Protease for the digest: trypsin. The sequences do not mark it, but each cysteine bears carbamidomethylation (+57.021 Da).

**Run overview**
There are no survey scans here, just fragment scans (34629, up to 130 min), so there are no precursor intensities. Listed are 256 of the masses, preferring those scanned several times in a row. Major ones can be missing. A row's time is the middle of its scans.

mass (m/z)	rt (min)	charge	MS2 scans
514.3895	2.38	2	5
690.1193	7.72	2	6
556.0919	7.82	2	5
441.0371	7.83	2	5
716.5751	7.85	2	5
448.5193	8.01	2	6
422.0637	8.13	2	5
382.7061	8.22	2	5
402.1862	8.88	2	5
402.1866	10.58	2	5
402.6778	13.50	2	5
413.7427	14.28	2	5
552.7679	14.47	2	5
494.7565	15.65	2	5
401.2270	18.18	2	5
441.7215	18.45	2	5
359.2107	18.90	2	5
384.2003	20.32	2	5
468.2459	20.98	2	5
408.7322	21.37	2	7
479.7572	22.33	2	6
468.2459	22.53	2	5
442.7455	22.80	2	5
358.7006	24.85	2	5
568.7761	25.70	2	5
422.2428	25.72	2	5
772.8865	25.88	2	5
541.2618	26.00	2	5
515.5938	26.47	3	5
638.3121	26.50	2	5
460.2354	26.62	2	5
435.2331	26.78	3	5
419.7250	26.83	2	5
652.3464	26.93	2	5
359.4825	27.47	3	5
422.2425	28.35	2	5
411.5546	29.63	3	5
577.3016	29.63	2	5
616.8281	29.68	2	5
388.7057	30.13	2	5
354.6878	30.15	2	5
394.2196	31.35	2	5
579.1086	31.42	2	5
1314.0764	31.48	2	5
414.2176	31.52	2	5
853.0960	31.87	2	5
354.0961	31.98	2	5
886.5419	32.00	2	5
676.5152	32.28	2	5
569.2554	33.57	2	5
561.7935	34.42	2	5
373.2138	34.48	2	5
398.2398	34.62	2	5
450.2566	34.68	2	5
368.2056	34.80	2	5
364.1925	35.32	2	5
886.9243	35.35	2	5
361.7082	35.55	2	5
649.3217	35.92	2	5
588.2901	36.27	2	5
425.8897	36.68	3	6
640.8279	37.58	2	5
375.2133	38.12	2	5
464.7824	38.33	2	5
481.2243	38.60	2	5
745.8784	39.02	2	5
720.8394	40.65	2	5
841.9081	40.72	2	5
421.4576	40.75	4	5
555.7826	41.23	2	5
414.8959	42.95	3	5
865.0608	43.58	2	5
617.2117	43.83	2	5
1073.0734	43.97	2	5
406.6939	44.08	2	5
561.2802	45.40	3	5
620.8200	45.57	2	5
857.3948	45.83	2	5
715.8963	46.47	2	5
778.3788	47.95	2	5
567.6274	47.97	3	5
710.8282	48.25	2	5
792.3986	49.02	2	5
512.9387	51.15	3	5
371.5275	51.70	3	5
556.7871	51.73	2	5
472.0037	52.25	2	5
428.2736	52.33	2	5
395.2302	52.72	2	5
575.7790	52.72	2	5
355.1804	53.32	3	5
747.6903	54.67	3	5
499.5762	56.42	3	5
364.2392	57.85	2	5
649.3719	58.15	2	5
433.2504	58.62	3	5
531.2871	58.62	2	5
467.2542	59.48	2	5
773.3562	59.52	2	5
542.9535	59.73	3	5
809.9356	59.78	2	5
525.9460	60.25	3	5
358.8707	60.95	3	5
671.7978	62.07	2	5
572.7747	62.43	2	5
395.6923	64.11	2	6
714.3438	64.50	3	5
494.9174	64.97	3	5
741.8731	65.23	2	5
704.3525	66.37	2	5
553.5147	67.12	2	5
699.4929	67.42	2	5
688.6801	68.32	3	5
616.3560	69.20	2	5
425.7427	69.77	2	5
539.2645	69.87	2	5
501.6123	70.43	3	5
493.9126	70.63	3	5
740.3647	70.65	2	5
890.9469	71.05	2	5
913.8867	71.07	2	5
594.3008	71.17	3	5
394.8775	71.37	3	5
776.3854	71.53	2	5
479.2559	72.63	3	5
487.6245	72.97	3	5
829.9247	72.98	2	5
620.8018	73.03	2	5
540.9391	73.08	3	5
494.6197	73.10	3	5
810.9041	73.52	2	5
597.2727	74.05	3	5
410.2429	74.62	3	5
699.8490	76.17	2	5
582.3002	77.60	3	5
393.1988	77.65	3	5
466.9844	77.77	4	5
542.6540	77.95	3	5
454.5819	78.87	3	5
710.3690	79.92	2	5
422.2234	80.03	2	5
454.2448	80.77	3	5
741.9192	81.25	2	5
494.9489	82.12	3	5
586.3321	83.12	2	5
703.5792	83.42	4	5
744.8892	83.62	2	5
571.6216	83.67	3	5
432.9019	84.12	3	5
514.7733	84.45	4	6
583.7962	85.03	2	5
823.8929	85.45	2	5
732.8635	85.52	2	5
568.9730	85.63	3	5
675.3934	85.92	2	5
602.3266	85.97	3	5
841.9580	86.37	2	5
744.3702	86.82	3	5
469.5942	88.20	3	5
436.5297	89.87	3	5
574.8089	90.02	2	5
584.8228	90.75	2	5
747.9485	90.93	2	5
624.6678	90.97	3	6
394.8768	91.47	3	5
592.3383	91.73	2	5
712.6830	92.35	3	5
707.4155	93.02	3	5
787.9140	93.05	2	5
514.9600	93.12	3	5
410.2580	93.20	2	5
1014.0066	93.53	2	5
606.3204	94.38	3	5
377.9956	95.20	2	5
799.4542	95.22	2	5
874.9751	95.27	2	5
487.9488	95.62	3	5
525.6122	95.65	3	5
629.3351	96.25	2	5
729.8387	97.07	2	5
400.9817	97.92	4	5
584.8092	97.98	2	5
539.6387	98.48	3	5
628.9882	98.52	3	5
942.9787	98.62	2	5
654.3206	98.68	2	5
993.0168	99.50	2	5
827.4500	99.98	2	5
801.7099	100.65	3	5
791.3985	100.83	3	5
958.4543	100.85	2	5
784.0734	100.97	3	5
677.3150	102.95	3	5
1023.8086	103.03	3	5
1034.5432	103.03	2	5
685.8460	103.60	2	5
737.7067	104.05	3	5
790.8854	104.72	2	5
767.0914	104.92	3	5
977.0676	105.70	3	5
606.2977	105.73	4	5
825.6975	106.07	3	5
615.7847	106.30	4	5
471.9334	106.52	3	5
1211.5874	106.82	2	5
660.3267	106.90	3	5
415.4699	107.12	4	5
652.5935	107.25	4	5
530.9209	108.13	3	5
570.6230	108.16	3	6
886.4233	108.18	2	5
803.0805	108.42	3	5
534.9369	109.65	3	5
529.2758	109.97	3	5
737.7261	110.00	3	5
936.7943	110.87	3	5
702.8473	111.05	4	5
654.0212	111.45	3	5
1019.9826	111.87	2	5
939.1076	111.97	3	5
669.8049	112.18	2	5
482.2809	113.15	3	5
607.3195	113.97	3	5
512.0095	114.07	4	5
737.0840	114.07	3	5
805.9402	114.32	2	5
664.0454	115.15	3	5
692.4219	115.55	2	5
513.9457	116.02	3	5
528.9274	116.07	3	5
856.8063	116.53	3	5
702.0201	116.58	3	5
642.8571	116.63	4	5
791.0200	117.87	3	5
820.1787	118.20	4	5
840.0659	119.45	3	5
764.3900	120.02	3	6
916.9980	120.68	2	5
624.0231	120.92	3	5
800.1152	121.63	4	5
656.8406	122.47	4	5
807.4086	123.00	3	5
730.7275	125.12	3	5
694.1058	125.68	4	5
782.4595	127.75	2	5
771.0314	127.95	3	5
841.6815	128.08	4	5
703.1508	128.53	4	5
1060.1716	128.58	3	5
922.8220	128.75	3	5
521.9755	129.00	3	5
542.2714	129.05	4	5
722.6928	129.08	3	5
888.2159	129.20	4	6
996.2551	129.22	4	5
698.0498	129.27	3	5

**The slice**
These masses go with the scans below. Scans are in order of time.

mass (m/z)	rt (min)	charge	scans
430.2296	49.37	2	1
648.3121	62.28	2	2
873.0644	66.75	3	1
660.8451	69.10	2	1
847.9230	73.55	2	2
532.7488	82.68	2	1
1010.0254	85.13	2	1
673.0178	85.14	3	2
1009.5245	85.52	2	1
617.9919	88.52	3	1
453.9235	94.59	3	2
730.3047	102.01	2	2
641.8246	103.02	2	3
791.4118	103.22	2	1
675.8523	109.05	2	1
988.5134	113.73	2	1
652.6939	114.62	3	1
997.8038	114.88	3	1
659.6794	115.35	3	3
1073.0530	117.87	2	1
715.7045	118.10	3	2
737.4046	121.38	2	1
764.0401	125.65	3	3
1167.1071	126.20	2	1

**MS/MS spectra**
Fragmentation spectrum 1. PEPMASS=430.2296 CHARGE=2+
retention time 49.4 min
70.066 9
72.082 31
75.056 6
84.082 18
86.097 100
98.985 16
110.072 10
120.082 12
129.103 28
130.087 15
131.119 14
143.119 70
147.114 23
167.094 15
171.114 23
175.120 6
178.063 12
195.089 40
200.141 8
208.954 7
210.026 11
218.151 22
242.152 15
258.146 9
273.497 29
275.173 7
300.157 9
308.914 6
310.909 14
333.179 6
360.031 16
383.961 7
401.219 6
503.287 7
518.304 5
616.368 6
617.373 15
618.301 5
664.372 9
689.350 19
Leading candidate: GIADLDQK [0.99]
Marked peaks:
m/z 147.114: y1
m/z 275.173: y2
m/z 503.287: y4
m/z 689.350: y6
m/z 171.114: b2
m/z 242.152: b3
m/z 129.103: y1-H2O
m/z 130.087: y1-NH3
m/z 258.146: y2-NH3
m/z 143.119: a2
m/z 300.157: internal-IAD
m/z 84.082: K-NH3 immonium
m/z 86.097: L/I immonium

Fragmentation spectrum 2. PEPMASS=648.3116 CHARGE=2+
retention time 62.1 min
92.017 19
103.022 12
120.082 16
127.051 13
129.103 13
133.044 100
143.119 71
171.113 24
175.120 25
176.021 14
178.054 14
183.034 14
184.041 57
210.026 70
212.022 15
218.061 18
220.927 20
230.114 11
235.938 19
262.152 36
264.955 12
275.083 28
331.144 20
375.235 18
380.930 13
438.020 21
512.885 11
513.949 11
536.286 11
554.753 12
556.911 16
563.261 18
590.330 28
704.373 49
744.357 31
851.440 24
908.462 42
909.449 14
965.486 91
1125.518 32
Leading candidate: GLCGGFNSQISR [0.99]
Marked peaks:
m/z 175.120: y1
m/z 262.152: y2
m/z 375.235: y3
m/z 590.330: y5
m/z 704.373: y6
m/z 851.440: y7
m/z 908.462: y8
m/z 965.486: y9
m/z 1125.518: y10
m/z 563.261: y10(2+)
m/z 171.113: b2
m/z 331.144: b3
m/z 554.753: y10-NH3(2+)
m/z 143.119: a2
m/z 218.061: internal-CG
m/z 275.083: internal-CGG
m/z 120.082: F immonium
m/z 133.044: C(cam) immonium

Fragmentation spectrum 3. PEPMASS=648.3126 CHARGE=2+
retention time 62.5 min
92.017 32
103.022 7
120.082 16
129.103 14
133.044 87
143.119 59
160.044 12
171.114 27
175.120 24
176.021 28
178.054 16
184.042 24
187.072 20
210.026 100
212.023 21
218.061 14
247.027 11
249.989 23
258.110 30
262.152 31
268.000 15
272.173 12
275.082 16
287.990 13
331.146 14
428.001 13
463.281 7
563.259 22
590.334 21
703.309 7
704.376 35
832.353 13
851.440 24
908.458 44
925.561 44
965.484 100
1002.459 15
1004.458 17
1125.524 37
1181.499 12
Same precursor as scan 2 and at about the same time. The peaks in common include scan 2's y2, y5, y6, y7, y8, y9, y10 and y10(2+).
Leading candidate: GLCGGFNSQISR [0.99]
Marked peaks:
m/z 175.120: y1
m/z 262.152: y2
m/z 590.334: y5
m/z 704.376: y6
m/z 851.440: y7
m/z 908.458: y8
m/z 965.484: y9
m/z 1125.524: y10
m/z 563.259: y10(2+)
m/z 171.114: b2
m/z 331.146: b3
m/z 143.119: a2
m/z 218.061: internal-CG
m/z 275.082: internal-CGG
m/z 120.082: F immonium
m/z 133.044: C(cam) immonium

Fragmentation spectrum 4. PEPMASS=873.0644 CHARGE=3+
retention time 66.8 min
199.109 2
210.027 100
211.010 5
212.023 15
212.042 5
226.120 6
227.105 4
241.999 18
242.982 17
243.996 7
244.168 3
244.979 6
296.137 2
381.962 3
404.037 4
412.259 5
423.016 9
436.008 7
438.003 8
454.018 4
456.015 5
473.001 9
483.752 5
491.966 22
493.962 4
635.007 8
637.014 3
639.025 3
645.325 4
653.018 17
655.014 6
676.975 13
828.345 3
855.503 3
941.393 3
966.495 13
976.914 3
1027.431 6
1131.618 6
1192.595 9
Leading candidate: unknown

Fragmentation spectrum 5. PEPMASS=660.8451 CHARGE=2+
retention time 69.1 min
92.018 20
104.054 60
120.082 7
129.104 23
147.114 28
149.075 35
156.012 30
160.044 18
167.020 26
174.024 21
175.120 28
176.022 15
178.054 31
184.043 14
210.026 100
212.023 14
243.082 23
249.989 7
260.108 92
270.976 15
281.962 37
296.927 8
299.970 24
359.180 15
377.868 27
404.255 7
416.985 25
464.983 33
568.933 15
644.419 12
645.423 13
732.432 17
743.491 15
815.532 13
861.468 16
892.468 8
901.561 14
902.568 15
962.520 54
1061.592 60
Leading candidate: MQVTETLNSGLK [0.99]
Marked peaks:
m/z 147.114: y1
m/z 404.255: y4
m/z 732.432: y7
m/z 861.468: y8
m/z 962.520: y9
m/z 1061.592: y10
m/z 260.108: b2
m/z 359.180: b3
m/z 129.104: y1-H2O
m/z 243.082: b2-NH3
m/z 104.054: M immonium

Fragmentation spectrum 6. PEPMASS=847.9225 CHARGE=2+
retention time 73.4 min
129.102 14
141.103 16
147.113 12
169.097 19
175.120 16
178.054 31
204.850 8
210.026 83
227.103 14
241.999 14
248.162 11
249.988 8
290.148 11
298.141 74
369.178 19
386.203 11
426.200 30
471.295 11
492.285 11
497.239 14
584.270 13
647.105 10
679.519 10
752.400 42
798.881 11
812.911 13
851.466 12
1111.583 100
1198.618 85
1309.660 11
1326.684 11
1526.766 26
Leading candidate: APEAQSPYVGASAFATK [0.99]
Marked peaks:
m/z 147.113: y1
m/z 248.162: y2
m/z 752.400: y8
m/z 851.466: y9
m/z 1111.583: y11
m/z 1198.618: y12
m/z 1326.684: y13
m/z 1526.766: y15
m/z 169.097: b2
m/z 298.141: b3
m/z 369.178: b4
m/z 497.239: b5
m/z 584.270: b6
m/z 129.102: y1-H2O
m/z 1309.660: y13-NH3
m/z 141.103: a2
m/z 227.103: internal-PE
m/z 426.200: internal-PEAQ

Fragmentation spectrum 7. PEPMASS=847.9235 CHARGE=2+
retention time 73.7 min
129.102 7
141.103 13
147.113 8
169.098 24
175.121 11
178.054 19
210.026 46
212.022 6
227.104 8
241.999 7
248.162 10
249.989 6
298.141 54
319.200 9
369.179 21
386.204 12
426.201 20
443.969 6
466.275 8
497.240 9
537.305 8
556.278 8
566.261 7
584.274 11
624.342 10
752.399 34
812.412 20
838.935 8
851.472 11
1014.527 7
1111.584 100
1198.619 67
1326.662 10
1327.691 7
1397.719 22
Same precursor as scan 6 and at about the same time. Recurring here: scan 6's b6, y1, y2, y8, y9, y11, y12 and y13.
Leading candidate: APEAQSPYVGASAFATK [0.99]
Marked peaks:
m/z 147.113: y1
m/z 248.162: y2
m/z 319.200: y3
m/z 466.275: y4
m/z 537.305: y5
m/z 624.342: y6
m/z 752.399: y8
m/z 851.472: y9
m/z 1014.527: y10
m/z 1111.584: y11
m/z 1198.619: y12
m/z 1326.662: y13
m/z 1397.719: y14
m/z 812.412: y16(2+)
m/z 169.098: b2
m/z 298.141: b3
m/z 369.179: b4
m/z 497.240: b5
m/z 584.274: b6
m/z 129.102: y1-H2O
m/z 566.261: b6-H2O
m/z 141.103: a2
m/z 556.278: a6
m/z 838.935: precursor-H2O(2+)
m/z 227.104: internal-PE
m/z 426.201: internal-PEAQ

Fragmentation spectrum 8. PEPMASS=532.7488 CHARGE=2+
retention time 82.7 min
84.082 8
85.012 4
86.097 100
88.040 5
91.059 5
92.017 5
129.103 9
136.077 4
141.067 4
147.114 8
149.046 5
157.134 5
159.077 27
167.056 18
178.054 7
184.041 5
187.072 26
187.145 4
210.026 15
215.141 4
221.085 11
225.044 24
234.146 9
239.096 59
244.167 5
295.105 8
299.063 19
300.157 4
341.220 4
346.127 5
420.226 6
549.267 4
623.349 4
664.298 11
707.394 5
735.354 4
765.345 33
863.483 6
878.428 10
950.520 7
Leading candidate: DALTDEWSK [0.99]
Marked peaks:
m/z 147.114: y1
m/z 234.146: y2
m/z 420.226: y3
m/z 549.267: y4
m/z 664.298: y5
m/z 765.345: y6
m/z 878.428: y7
m/z 187.072: b2
m/z 300.157: b3
m/z 129.103: y1-H2O
m/z 88.040: a1
m/z 159.077: a2
m/z 187.145: internal-LT-CO
m/z 215.141: internal-LT
m/z 346.127: internal-TDE
m/z 84.082: K-NH3 immonium
m/z 86.097: L/I immonium

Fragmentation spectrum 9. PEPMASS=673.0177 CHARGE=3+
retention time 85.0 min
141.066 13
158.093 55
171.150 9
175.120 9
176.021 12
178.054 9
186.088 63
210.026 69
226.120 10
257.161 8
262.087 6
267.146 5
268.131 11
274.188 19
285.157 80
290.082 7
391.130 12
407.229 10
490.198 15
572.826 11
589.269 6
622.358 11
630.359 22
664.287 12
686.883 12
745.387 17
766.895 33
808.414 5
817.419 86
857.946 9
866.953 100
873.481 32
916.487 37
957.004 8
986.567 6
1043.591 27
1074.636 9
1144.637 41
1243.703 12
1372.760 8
Leading candidate: NAVVTCEVTGIKDGGLEVR [0.99]
Marked peaks:
m/z 175.120: y1
m/z 274.188: y2
m/z 630.359: y6
m/z 745.387: y7
m/z 873.481: y8
m/z 986.567: y9
m/z 1043.591: y10
m/z 1144.637: y11
m/z 572.826: y11(2+)
m/z 1243.703: y12
m/z 622.358: y12(2+)
m/z 1372.760: y13
m/z 686.883: y13(2+)
m/z 766.895: y14(2+)
m/z 817.419: y15(2+)
m/z 866.953: y16(2+)
m/z 916.487: y17(2+)
m/z 186.088: b2
m/z 285.157: b3
m/z 808.414: y15-H2O(2+)
m/z 857.946: y16-H2O(2+)
m/z 267.146: b3-H2O
m/z 268.131: b3-NH3
m/z 158.093: a2
m/z 257.161: a3
m/z 262.087: internal-TC
m/z 290.082: internal-CE
m/z 391.130: internal-TCE
m/z 490.198: internal-VTCE

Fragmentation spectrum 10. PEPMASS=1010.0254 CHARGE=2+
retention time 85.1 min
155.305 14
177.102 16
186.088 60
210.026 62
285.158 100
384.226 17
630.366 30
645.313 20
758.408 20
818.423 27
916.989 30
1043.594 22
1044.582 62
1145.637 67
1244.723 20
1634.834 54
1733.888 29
Leading candidate: NAVVTCEVTGIKDGGLEVR with an M+2 precursor [0.90]
Marked peaks:
m/z 630.366: y6
m/z 1043.594: y10
m/z 186.088: b2
m/z 285.158: b3
m/z 384.226: b4
m/z 645.313: b6

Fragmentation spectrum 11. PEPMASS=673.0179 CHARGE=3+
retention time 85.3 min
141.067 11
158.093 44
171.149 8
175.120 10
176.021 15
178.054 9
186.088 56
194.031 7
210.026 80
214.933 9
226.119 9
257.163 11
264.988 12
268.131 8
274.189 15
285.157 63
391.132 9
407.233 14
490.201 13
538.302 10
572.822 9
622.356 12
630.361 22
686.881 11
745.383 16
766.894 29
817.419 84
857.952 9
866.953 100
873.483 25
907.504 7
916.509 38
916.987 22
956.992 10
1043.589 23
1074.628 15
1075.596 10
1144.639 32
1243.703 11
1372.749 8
Same precursor as scan 9 and at about the same time. Recurring here: that scan's y11(2+), y12, y12(2+), y13, y13(2+), y14(2+), y15(2+) and y16(2+).
Leading candidate: NAVVTCEVTGIKDGGLEVR [0.99]
Marked peaks:
m/z 175.120: y1
m/z 274.189: y2
m/z 630.361: y6
m/z 745.383: y7
m/z 873.483: y8
m/z 1043.589: y10
m/z 1144.639: y11
m/z 572.822: y11(2+)
m/z 1243.703: y12
m/z 622.356: y12(2+)
m/z 1372.749: y13
m/z 686.881: y13(2+)
m/z 766.894: y14(2+)
m/z 817.419: y15(2+)
m/z 866.953: y16(2+)
m/z 186.088: b2
m/z 285.157: b3
m/z 857.952: y16-H2O(2+)
m/z 268.131: b3-NH3
m/z 158.093: a2
m/z 257.163: a3
m/z 391.132: internal-TCE
m/z 490.201: internal-VTCE

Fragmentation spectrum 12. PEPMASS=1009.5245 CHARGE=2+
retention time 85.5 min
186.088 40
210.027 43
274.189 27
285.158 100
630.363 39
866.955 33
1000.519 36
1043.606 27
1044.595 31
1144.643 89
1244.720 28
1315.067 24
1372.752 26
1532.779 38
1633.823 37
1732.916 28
Leading candidate: NAVVTCEVTGIKDGGLEVR with an M+1 precursor [0.90]
Marked peaks:
m/z 274.189: y2
m/z 630.363: y6
m/z 1043.606: y10
m/z 1144.643: y11
m/z 1372.752: y13
m/z 1532.779: y14
m/z 1633.823: y15
m/z 1732.916: y16
m/z 866.955: y16(2+)
m/z 186.088: b2
m/z 285.158: b3
m/z 1000.519: precursor-NH3(2+)

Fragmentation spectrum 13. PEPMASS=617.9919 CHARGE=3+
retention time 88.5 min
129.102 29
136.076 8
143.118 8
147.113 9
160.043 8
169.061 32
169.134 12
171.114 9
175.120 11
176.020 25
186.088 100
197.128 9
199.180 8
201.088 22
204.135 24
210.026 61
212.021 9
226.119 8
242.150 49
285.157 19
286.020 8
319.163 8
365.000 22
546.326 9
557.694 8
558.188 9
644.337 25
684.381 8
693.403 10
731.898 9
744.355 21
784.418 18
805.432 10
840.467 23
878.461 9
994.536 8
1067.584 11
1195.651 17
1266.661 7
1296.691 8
Leading candidate: GQVAEATGANIFFVKDGK [0.99]
Marked peaks:
m/z 147.113: y1
m/z 204.135: y2
m/z 319.163: y3
m/z 546.326: y5
m/z 693.403: y6
m/z 840.467: y7
m/z 1067.584: y9
m/z 1195.651: y11
m/z 1296.691: y12
m/z 684.381: y13(2+)
m/z 784.418: y15(2+)
m/z 186.088: b2
m/z 285.157: b3
m/z 129.102: y1-H2O
m/z 169.061: b2-NH3
m/z 143.118: internal-VA-CO
m/z 171.114: internal-VA
m/z 201.088: internal-AE

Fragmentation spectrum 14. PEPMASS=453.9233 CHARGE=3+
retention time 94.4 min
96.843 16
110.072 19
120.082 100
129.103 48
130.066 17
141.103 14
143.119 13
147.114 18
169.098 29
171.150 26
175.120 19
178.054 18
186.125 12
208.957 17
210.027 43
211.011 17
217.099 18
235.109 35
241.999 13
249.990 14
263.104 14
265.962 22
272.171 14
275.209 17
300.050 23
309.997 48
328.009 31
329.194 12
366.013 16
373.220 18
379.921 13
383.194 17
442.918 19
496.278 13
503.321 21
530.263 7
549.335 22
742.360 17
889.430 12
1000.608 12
Leading candidate: FDPGIDLVLDKK [0.60] or FDPAVDLVLDKK [0.25]
The fragments do not clearly separate these candidates.
Marked peaks for the first candidate:
m/z 147.114: y1
m/z 275.209: y2
m/z 503.321: y4
m/z 1000.608: y9
m/z 549.335: y10(2+)
m/z 263.104: b2
m/z 530.263: b5
m/z 129.103: y1-H2O
m/z 235.109: a2
m/z 383.194: internal-DPGI
m/z 496.278: internal-PGIDL
m/z 120.082: F immonium

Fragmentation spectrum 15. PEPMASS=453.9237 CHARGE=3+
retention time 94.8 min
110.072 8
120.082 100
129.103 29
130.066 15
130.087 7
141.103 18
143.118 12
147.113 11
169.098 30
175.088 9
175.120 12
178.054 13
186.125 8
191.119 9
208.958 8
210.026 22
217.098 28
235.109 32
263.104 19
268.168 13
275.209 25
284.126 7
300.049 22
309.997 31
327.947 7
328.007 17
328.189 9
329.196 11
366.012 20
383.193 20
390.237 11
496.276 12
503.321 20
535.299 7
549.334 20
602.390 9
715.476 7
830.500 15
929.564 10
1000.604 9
Leading candidate: FDPAVDLVLDKK [0.85] or FDPGIDLVLDKK [0.15]
The fragments do not clearly separate these candidates.
Marked peaks for the first candidate:
m/z 147.113: y1
m/z 275.209: y2
m/z 390.237: y3
m/z 503.321: y4
m/z 602.390: y5
m/z 715.476: y6
m/z 830.500: y7
m/z 929.564: y8
m/z 1000.604: y9
m/z 549.334: y10(2+)
m/z 263.104: b2
m/z 129.103: y1-H2O
m/z 130.087: y1-NH3
m/z 235.109: a2
m/z 141.103: internal-PA-CO
m/z 169.098: internal-PA
m/z 268.168: internal-PAV
m/z 284.126: internal-DPA
m/z 328.189: internal-VDL
m/z 383.193: internal-DPAV
m/z 496.276: internal-PAVDL
m/z 120.082: F immonium

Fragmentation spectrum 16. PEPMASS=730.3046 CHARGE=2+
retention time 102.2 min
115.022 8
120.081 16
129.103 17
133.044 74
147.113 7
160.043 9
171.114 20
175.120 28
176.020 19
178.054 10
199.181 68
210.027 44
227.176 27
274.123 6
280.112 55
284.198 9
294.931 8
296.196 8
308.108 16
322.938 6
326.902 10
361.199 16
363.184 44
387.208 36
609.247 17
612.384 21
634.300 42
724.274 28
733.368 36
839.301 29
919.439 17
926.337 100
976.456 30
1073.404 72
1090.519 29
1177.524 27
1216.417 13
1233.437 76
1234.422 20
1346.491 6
Leading candidate: LLCFSDDMDGMR [0.99]
Marked peaks:
m/z 175.120: y1
m/z 363.184: y3
m/z 609.247: y5
m/z 724.274: y6
m/z 839.301: y7
m/z 926.337: y8
m/z 1073.404: y9
m/z 1233.437: y10
m/z 227.176: b2
m/z 387.208: b3
m/z 1216.417: y10-NH3
m/z 199.181: a2
m/z 274.123: internal-LC
m/z 280.112: internal-CF-CO
m/z 308.108: internal-CF
m/z 120.081: F immonium
m/z 133.044: C(cam) immonium
Further peaks fit a co-eluting peptide: IGLSNGWVGSEWR, 2+, precursor 730.87. Ions: b2 171.114, b3 284.198, y2 361.199, y5 634.300, y6 733.368, y7 919.439

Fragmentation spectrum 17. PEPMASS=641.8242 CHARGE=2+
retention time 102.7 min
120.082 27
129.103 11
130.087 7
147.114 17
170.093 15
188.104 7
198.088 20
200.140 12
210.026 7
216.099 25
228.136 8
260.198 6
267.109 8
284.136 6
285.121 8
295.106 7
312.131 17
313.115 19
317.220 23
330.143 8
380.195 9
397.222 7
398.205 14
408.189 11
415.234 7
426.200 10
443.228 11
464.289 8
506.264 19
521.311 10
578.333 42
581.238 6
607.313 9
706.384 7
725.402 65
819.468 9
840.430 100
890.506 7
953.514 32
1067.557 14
Leading candidate: GGTNLDFGGFGLK [0.99]
Marked peaks:
m/z 147.114: y1
m/z 260.198: y2
m/z 317.220: y3
m/z 464.289: y4
m/z 521.311: y5
m/z 578.333: y6
m/z 725.402: y7
m/z 840.430: y8
m/z 953.514: y9
m/z 1067.557: y10
m/z 216.099: b3
m/z 330.143: b4
m/z 443.228: b5
m/z 129.103: y1-H2O
m/z 130.087: y1-NH3
m/z 198.088: b3-H2O
m/z 312.131: b4-H2O
m/z 313.115: b4-NH3
m/z 426.200: b5-NH3
m/z 188.104: a3
m/z 415.234: a5
m/z 200.140: internal-NL-CO
m/z 228.136: internal-NL
m/z 120.082: F immonium

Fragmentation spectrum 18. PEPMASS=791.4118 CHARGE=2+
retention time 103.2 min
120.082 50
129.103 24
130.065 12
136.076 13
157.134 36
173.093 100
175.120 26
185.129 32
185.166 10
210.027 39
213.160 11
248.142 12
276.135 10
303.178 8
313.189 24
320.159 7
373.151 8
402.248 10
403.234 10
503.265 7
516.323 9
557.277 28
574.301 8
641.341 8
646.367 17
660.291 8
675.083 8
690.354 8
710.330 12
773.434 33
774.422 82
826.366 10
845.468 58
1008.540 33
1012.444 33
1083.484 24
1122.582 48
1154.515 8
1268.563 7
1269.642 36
Leading candidate: LAQFNYAQMLVQR [0.99]
Marked peaks:
m/z 175.120: y1
m/z 303.178: y2
m/z 402.248: y3
m/z 646.367: y5
m/z 774.422: y6
m/z 845.468: y7
m/z 1008.540: y8
m/z 1122.582: y9
m/z 1269.642: y10
m/z 185.129: b2
m/z 313.189: b3
m/z 574.301: b5
m/z 557.277: b5-NH3
m/z 157.134: a2
m/z 185.166: internal-LV-CO
m/z 213.160: internal-LV
m/z 248.142: internal-QF-CO
m/z 276.135: internal-QF
m/z 120.082: F immonium
m/z 136.076: Y immonium

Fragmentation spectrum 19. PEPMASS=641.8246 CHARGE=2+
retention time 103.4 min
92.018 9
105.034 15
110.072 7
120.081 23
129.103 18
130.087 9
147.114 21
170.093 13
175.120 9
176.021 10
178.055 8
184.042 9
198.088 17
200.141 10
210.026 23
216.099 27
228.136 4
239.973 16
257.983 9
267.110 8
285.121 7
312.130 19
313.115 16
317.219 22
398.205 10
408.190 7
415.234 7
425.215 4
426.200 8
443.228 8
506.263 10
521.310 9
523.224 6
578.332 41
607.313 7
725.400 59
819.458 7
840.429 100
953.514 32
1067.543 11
The same precursor as scan 17. Recurring here: that scan's b5, y1, y3, y5, y6, y7, y8 and y9.
Leading candidate: GGTNLDFGGFGLK [0.99]
Marked peaks:
m/z 147.114: y1
m/z 317.219: y3
m/z 521.310: y5
m/z 578.332: y6
m/z 725.400: y7
m/z 840.429: y8
m/z 953.514: y9
m/z 216.099: b3
m/z 443.228: b5
m/z 129.103: y1-H2O
m/z 130.087: y1-NH3
m/z 198.088: b3-H2O
m/z 312.130: b4-H2O
m/z 313.115: b4-NH3
m/z 425.215: b5-H2O
m/z 426.200: b5-NH3
m/z 415.234: a5
m/z 200.141: internal-NL-CO
m/z 228.136: internal-NL
m/z 120.081: F immonium

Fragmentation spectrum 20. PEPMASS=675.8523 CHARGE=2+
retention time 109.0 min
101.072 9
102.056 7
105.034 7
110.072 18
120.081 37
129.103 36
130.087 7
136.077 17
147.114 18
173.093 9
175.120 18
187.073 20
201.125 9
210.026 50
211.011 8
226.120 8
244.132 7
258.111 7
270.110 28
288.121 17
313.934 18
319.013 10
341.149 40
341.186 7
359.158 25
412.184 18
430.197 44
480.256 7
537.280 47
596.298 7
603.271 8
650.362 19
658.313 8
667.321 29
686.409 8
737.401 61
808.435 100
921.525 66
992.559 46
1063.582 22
Leading candidate: DATAAIASLGFTGR [0.99]
Marked peaks:
m/z 175.120: y1
m/z 480.256: y4
m/z 537.280: y5
m/z 650.362: y6
m/z 737.401: y7
m/z 808.435: y8
m/z 921.525: y9
m/z 992.559: y10
m/z 1063.582: y11
m/z 187.073: b2
m/z 288.121: b3
m/z 359.158: b4
m/z 430.197: b5
m/z 270.110: b3-H2O
m/z 341.149: b4-H2O
m/z 412.184: b5-H2O
m/z 173.093: internal-AT
m/z 201.125: internal-SL
m/z 226.120: internal-ATA-H2O
m/z 244.132: internal-ATA
m/z 120.081: F immonium

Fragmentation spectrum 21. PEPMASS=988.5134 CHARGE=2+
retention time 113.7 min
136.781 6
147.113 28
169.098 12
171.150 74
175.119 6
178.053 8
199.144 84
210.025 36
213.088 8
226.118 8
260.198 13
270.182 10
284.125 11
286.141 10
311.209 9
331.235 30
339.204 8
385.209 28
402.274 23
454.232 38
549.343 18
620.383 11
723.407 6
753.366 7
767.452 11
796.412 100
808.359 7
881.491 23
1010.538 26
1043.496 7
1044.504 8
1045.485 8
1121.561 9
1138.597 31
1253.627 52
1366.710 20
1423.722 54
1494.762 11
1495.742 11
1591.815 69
Leading candidate: VVADPAGLDQENFAFAAIK [0.99]
Marked peaks:
m/z 147.113: y1
m/z 260.198: y2
m/z 331.235: y3
m/z 402.274: y4
m/z 549.343: y5
m/z 620.383: y6
m/z 767.452: y7
m/z 881.491: y8
m/z 1010.538: y9
m/z 1138.597: y10
m/z 1253.627: y11
m/z 1366.710: y12
m/z 1423.722: y13
m/z 1494.762: y14
m/z 1591.815: y15
m/z 796.412: y15(2+)
m/z 199.144: b2
m/z 270.182: b3
m/z 385.209: b4
m/z 723.407: b8
m/z 1121.561: y10-NH3
m/z 171.150: a2
m/z 169.098: internal-PA
m/z 213.088: internal-DP
m/z 226.118: internal-PAG
m/z 284.125: internal-ADP
m/z 286.141: internal-VAD
m/z 339.204: internal-PAGL
m/z 454.232: internal-PAGLD

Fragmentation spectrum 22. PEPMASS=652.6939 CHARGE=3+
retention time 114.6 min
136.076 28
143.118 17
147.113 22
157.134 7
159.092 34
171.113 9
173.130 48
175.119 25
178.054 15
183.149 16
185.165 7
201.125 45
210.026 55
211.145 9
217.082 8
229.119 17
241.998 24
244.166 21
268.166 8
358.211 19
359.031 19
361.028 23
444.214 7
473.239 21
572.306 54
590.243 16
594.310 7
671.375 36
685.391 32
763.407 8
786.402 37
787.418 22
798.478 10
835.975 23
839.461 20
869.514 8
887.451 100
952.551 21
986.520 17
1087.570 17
Leading candidate: LKDGTGILATVTDVVDNPK [0.99]
Marked peaks:
m/z 147.113: y1
m/z 244.166: y2
m/z 358.211: y3
m/z 473.239: y4
m/z 671.375: y6
m/z 786.402: y7
m/z 887.451: y8
m/z 986.520: y9
m/z 1087.570: y10
m/z 572.306: b6
m/z 685.391: b7
m/z 798.478: b8
m/z 869.514: b9
m/z 763.407: y15-NH3(2+)
m/z 952.551: b10-H2O
m/z 143.118: internal-GI-CO
m/z 171.113: internal-GI
m/z 173.130: internal-TV-CO
m/z 201.125: internal-TV
m/z 217.082: internal-TD

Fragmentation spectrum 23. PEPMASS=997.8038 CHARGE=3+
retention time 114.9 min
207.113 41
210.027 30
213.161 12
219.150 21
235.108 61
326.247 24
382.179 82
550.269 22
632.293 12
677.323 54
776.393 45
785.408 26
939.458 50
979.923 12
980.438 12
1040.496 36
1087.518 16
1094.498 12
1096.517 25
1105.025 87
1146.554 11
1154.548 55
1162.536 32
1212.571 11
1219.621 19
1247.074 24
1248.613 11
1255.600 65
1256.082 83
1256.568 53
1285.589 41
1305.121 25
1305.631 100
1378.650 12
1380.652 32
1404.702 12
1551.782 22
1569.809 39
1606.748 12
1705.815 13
Leading candidate: AYFVSVDPERDTPEVMNTYVSNVSDR with an M+1 precursor [0.99]
Marked peaks:
m/z 677.323: y6
m/z 776.393: y7
m/z 939.458: y8
m/z 1040.496: y9
m/z 1154.548: y10
m/z 1285.589: y11
m/z 1105.025: y19(2+)
m/z 1162.536: y20(2+)
m/z 1305.121: y23(2+)
m/z 1378.650: y24(2+)
m/z 235.108: b2
m/z 382.179: b3
m/z 1380.652: b12
m/z 1606.748: b14
m/z 1705.815: b15
m/z 1096.517: y19-NH3(2+)
m/z 1247.074: y22-NH3(2+)
m/z 550.269: b5-H2O
m/z 1146.554: b10-H2O
m/z 207.113: a2
m/z 1305.631: y23(2+) 13C

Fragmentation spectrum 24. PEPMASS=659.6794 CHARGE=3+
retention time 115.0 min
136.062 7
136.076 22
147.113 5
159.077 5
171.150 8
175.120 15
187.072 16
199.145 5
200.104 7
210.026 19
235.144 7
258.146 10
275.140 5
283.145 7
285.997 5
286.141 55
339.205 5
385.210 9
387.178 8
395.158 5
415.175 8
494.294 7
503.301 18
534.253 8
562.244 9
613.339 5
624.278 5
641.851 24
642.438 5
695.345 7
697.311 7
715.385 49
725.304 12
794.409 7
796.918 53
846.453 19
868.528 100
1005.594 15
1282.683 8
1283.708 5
Leading candidate: ADVVYFGGYHPEAGLILR [0.99]
Marked peaks:
m/z 175.120: y1
m/z 642.438: y6
m/z 868.528: y8
m/z 1005.594: y9
m/z 503.301: y9(2+)
m/z 613.339: y11(2+)
m/z 641.851: y12(2+)
m/z 715.385: y13(2+)
m/z 796.918: y14(2+)
m/z 846.453: y15(2+)
m/z 187.072: b2
m/z 286.141: b3
m/z 385.210: b4
m/z 695.345: b6
m/z 494.294: y9-H2O(2+)
m/z 159.077: a2
m/z 258.146: a3
m/z 171.150: internal-VV-CO
m/z 199.145: internal-VV
m/z 415.175: internal-GGYH
m/z 136.076: Y immonium

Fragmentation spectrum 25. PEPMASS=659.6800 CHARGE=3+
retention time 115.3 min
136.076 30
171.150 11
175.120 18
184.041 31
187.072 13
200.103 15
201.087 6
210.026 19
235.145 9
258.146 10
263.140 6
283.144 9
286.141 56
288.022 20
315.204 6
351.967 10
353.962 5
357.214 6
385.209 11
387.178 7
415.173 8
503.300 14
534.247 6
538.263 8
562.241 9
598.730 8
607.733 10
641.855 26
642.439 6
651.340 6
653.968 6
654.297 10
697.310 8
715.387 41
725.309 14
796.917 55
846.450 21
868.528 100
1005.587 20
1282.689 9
Same precursor as scan 24 and at about the same time. Recurring here: scan 24's y6, y8, y9, y9(2+), y12(2+), y13(2+), y14(2+) and y15(2+).
Leading candidate: ADVVYFGGYHPEAGLILR [0.99]
Marked peaks:
m/z 175.120: y1
m/z 642.439: y6
m/z 868.528: y8
m/z 1005.587: y9
m/z 503.300: y9(2+)
m/z 1282.689: y12
m/z 641.855: y12(2+)
m/z 715.387: y13(2+)
m/z 796.917: y14(2+)
m/z 846.450: y15(2+)
m/z 187.072: b2
m/z 286.141: b3
m/z 385.209: b4
m/z 258.146: a3
m/z 357.214: a4
m/z 201.087: internal-EA
m/z 235.145: internal-VY-CO
m/z 263.140: internal-VY
m/z 415.173: internal-GGYH
m/z 136.076: Y immonium

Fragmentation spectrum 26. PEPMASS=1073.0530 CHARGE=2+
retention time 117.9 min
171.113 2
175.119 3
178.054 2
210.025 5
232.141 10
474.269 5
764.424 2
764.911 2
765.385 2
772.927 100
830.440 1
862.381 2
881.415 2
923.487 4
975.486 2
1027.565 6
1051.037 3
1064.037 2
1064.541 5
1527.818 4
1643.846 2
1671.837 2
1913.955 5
Leading candidate: VAEWDPYTRPILTEIEGR [0.90]
Marked peaks:
m/z 175.119: y1
m/z 232.141: y2
m/z 474.269: y4
m/z 1027.565: y9
m/z 772.927: y13(2+)
m/z 830.440: y14(2+)
m/z 923.487: y15(2+)
m/z 171.113: b2
m/z 1671.837: b14
m/z 1913.955: b16
m/z 1527.818: y13-NH3
m/z 1643.846: a14
m/z 1064.037: precursor-H2O(2+)
m/z 1064.541: precursor-NH3(2+)

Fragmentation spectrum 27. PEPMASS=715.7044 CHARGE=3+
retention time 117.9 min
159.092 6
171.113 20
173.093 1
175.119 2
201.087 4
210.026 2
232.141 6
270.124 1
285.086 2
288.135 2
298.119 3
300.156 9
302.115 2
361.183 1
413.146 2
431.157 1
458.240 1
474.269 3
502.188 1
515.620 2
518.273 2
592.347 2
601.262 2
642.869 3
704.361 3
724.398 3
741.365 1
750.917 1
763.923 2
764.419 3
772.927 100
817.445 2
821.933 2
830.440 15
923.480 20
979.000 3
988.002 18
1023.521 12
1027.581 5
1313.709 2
The same neutral mass as scan 26, at another charge and at about the same time. Recurring here: that scan's b2, y1, y2, y4, y9, y13(2+), y14(2+) and y15(2+).
Leading candidate: VAEWDPYTRPILTEIEGR [0.99]
Marked peaks:
m/z 175.119: y1
m/z 232.141: y2
m/z 361.183: y3
m/z 474.269: y4
m/z 704.361: y6
m/z 817.445: y7
m/z 1027.581: y9
m/z 592.347: y10(2+)
m/z 642.869: y11(2+)
m/z 724.398: y12(2+)
m/z 772.927: y13(2+)
m/z 830.440: y14(2+)
m/z 923.480: y15(2+)
m/z 988.002: y16(2+)
m/z 1023.521: y17(2+)
m/z 171.113: b2
m/z 300.156: b3
m/z 601.262: b5
m/z 763.923: y13-H2O(2+)
m/z 764.419: y13-NH3(2+)
m/z 821.933: y14-NH3(2+)
m/z 979.000: y16-H2O(2+)
m/z 173.093: internal-AE-CO
m/z 201.087: internal-AE
m/z 302.115: internal-WD
m/z 413.146: internal-EWD-H2O
m/z 431.157: internal-EWD
m/z 518.273: internal-PYTR
m/z 159.092: W immonium

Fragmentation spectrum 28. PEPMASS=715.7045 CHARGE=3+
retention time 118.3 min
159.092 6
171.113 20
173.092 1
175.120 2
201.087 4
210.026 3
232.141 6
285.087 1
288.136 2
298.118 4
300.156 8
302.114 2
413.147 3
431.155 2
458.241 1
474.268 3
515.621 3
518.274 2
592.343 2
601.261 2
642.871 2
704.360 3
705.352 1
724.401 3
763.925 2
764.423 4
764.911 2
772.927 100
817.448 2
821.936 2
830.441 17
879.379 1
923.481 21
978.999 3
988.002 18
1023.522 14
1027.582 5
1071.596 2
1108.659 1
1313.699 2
The same neutral mass as scan 26, in a different charge state and at about the same time. Shared peaks include that scan's b2, y1, y2, y4, y9, y13(2+), y14(2+) and y15(2+).
Leading candidate: VAEWDPYTRPILTEIEGR [0.99]
Marked peaks:
m/z 175.120: y1
m/z 232.141: y2
m/z 474.268: y4
m/z 704.360: y6
m/z 817.448: y7
m/z 1027.582: y9
m/z 592.343: y10(2+)
m/z 642.871: y11(2+)
m/z 724.401: y12(2+)
m/z 772.927: y13(2+)
m/z 830.441: y14(2+)
m/z 923.481: y15(2+)
m/z 988.002: y16(2+)
m/z 1023.522: y17(2+)
m/z 171.113: b2
m/z 300.156: b3
m/z 601.261: b5
m/z 763.925: y13-H2O(2+)
m/z 978.999: y16-H2O(2+)
m/z 173.092: internal-AE-CO
m/z 201.087: internal-AE
m/z 302.114: internal-WD
m/z 413.147: internal-EWD-H2O
m/z 431.155: internal-EWD
m/z 518.274: internal-PYTR
m/z 159.092: W immonium

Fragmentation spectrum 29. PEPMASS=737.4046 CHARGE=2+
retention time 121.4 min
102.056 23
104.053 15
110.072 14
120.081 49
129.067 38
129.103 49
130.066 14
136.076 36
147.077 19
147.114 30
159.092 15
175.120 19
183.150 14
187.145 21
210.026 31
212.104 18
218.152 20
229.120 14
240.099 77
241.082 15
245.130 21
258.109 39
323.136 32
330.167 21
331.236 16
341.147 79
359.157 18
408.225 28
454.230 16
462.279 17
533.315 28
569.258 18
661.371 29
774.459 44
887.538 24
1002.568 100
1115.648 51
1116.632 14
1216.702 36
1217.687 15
Leading candidate: EQTIDLLQAMLAK [0.99]
Marked peaks:
m/z 147.114: y1
m/z 218.152: y2
m/z 331.236: y3
m/z 462.279: y4
m/z 533.315: y5
m/z 661.371: y6
m/z 774.459: y7
m/z 887.538: y8
m/z 1002.568: y9
m/z 1115.648: y10
m/z 1216.702: y11
m/z 258.109: b2
m/z 359.157: b3
m/z 129.103: y1-H2O
m/z 240.099: b2-H2O
m/z 241.082: b2-NH3
m/z 341.147: b3-H2O
m/z 454.230: b4-H2O
m/z 569.258: b5-H2O
m/z 102.056: a1
m/z 229.120: internal-ID
m/z 330.167: internal-TID
m/z 104.053: M immonium

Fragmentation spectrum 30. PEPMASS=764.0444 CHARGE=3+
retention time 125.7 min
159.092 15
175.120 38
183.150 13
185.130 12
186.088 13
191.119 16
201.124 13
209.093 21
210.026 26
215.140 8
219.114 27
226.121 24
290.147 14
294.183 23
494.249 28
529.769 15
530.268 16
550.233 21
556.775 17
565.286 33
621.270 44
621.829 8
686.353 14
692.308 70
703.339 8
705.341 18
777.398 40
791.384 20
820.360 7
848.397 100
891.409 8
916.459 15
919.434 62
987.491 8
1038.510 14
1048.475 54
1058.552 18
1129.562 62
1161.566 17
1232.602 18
Leading candidate: MRGPFNVNAAAIEAGVAAMEDR [0.99]
Marked peaks:
m/z 175.120: y1
m/z 290.147: y2
m/z 550.233: y4
m/z 621.270: y5
m/z 692.308: y6
m/z 791.384: y7
m/z 848.397: y8
m/z 919.434: y9
m/z 1048.475: y10
m/z 1161.566: y11
m/z 1232.602: y12
m/z 703.339: b6
m/z 916.459: b8
m/z 987.491: b9
m/z 494.249: b9(2+)
m/z 529.769: b10(2+)
m/z 1129.562: b11
m/z 565.286: b11(2+)
m/z 621.829: b12(2+)
m/z 686.353: b13(2+)
m/z 556.775: b11-NH3(2+)
m/z 185.130: internal-AI
m/z 186.088: internal-NA
m/z 530.268: b10(2+) 13C

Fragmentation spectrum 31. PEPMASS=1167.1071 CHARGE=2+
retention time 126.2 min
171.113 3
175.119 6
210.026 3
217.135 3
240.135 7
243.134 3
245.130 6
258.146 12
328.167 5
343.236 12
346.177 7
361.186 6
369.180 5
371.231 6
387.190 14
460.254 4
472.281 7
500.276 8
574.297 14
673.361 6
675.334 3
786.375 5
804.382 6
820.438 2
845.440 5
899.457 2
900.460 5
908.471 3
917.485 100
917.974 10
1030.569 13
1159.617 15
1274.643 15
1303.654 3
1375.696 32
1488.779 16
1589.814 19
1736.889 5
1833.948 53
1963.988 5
Leading candidate: LSGLEPFTLTDEIPFVNVGER [0.99]
Marked peaks:
m/z 175.119: y1
m/z 361.186: y3
m/z 460.254: y4
m/z 574.297: y5
m/z 673.361: y6
m/z 820.438: y7
m/z 917.485: y8
m/z 1030.569: y9
m/z 1159.617: y10
m/z 1274.643: y11
m/z 1375.696: y12
m/z 1488.779: y13
m/z 1589.814: y14
m/z 1736.889: y15
m/z 1833.948: y16
m/z 258.146: b3
m/z 371.231: b4
m/z 500.276: b5
m/z 845.440: b8
m/z 1303.654: b12
m/z 900.460: y8-NH3
m/z 908.471: y16-H2O(2+)
m/z 240.135: b3-H2O
m/z 343.236: a4
m/z 472.281: a5
m/z 171.113: internal-GL
m/z 217.135: internal-PF-CO
m/z 243.134: internal-LE
m/z 245.130: internal-PF
m/z 328.167: internal-PFT-H2O
m/z 346.177: internal-PFT
m/z 387.190: internal-SGLE
m/z 675.334: internal-PFTLTD

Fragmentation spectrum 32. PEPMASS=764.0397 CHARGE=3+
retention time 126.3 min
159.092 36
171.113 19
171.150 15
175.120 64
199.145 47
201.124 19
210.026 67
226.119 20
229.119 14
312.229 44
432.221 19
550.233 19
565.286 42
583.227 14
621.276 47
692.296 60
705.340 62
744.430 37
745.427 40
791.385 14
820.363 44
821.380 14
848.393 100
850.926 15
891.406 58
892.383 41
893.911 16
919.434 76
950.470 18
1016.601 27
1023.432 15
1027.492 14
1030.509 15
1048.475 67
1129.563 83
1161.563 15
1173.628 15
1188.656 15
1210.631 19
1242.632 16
The same precursor as scan 30. Recurring here: scan 30's y4, y5, y6, y7, y8, y9, y10 and y11.
Leading candidate: MRGPFNVNAAAIEAGVAAMEDR [0.90]
Marked peaks:
m/z 175.120: y1
m/z 550.233: y4
m/z 621.276: y5
m/z 692.296: y6
m/z 791.385: y7
m/z 848.393: y8
m/z 919.434: y9
m/z 1048.475: y10
m/z 1161.563: y11
m/z 1129.563: b11
m/z 565.286: b11(2+)
m/z 1242.632: b12
m/z 171.113: internal-VA

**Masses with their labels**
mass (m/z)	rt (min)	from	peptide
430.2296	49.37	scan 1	GIADLDQK
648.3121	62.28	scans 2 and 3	GLCGGFNSQISR
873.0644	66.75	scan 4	not assigned
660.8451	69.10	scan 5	MQVTETLNSGLK
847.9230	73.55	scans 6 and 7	APEAQSPYVGASAFATK
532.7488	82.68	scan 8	DALTDEWSK
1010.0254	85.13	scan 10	NAVVTCEVTGIKDGGLEVR with an M+2 precursor
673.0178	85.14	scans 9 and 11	NAVVTCEVTGIKDGGLEVR
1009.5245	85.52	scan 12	NAVVTCEVTGIKDGGLEVR with an M+1 precursor
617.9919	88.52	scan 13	GQVAEATGANIFFVKDGK
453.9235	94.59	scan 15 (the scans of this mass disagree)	FDPAVDLVLDKK
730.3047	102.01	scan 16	LLCFSDDMDGMR
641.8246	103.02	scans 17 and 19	GGTNLDFGGFGLK
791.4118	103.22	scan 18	LAQFNYAQMLVQR
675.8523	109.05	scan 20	DATAAIASLGFTGR
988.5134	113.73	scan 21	VVADPAGLDQENFAFAAIK
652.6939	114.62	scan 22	LKDGTGILATVTDVVDNPK
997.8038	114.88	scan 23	AYFVSVDPERDTPEVMNTYVSNVSDR with an M+1 precursor
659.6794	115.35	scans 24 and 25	ADVVYFGGYHPEAGLILR
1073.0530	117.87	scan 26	VAEWDPYTRPILTEIEGR
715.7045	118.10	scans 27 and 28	VAEWDPYTRPILTEIEGR
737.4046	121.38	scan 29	EQTIDLLQAMLAK
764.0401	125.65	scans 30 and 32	MRGPFNVNAAAIEAGVAAMEDR
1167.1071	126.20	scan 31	LSGLEPFTLTDEIPFVNVGER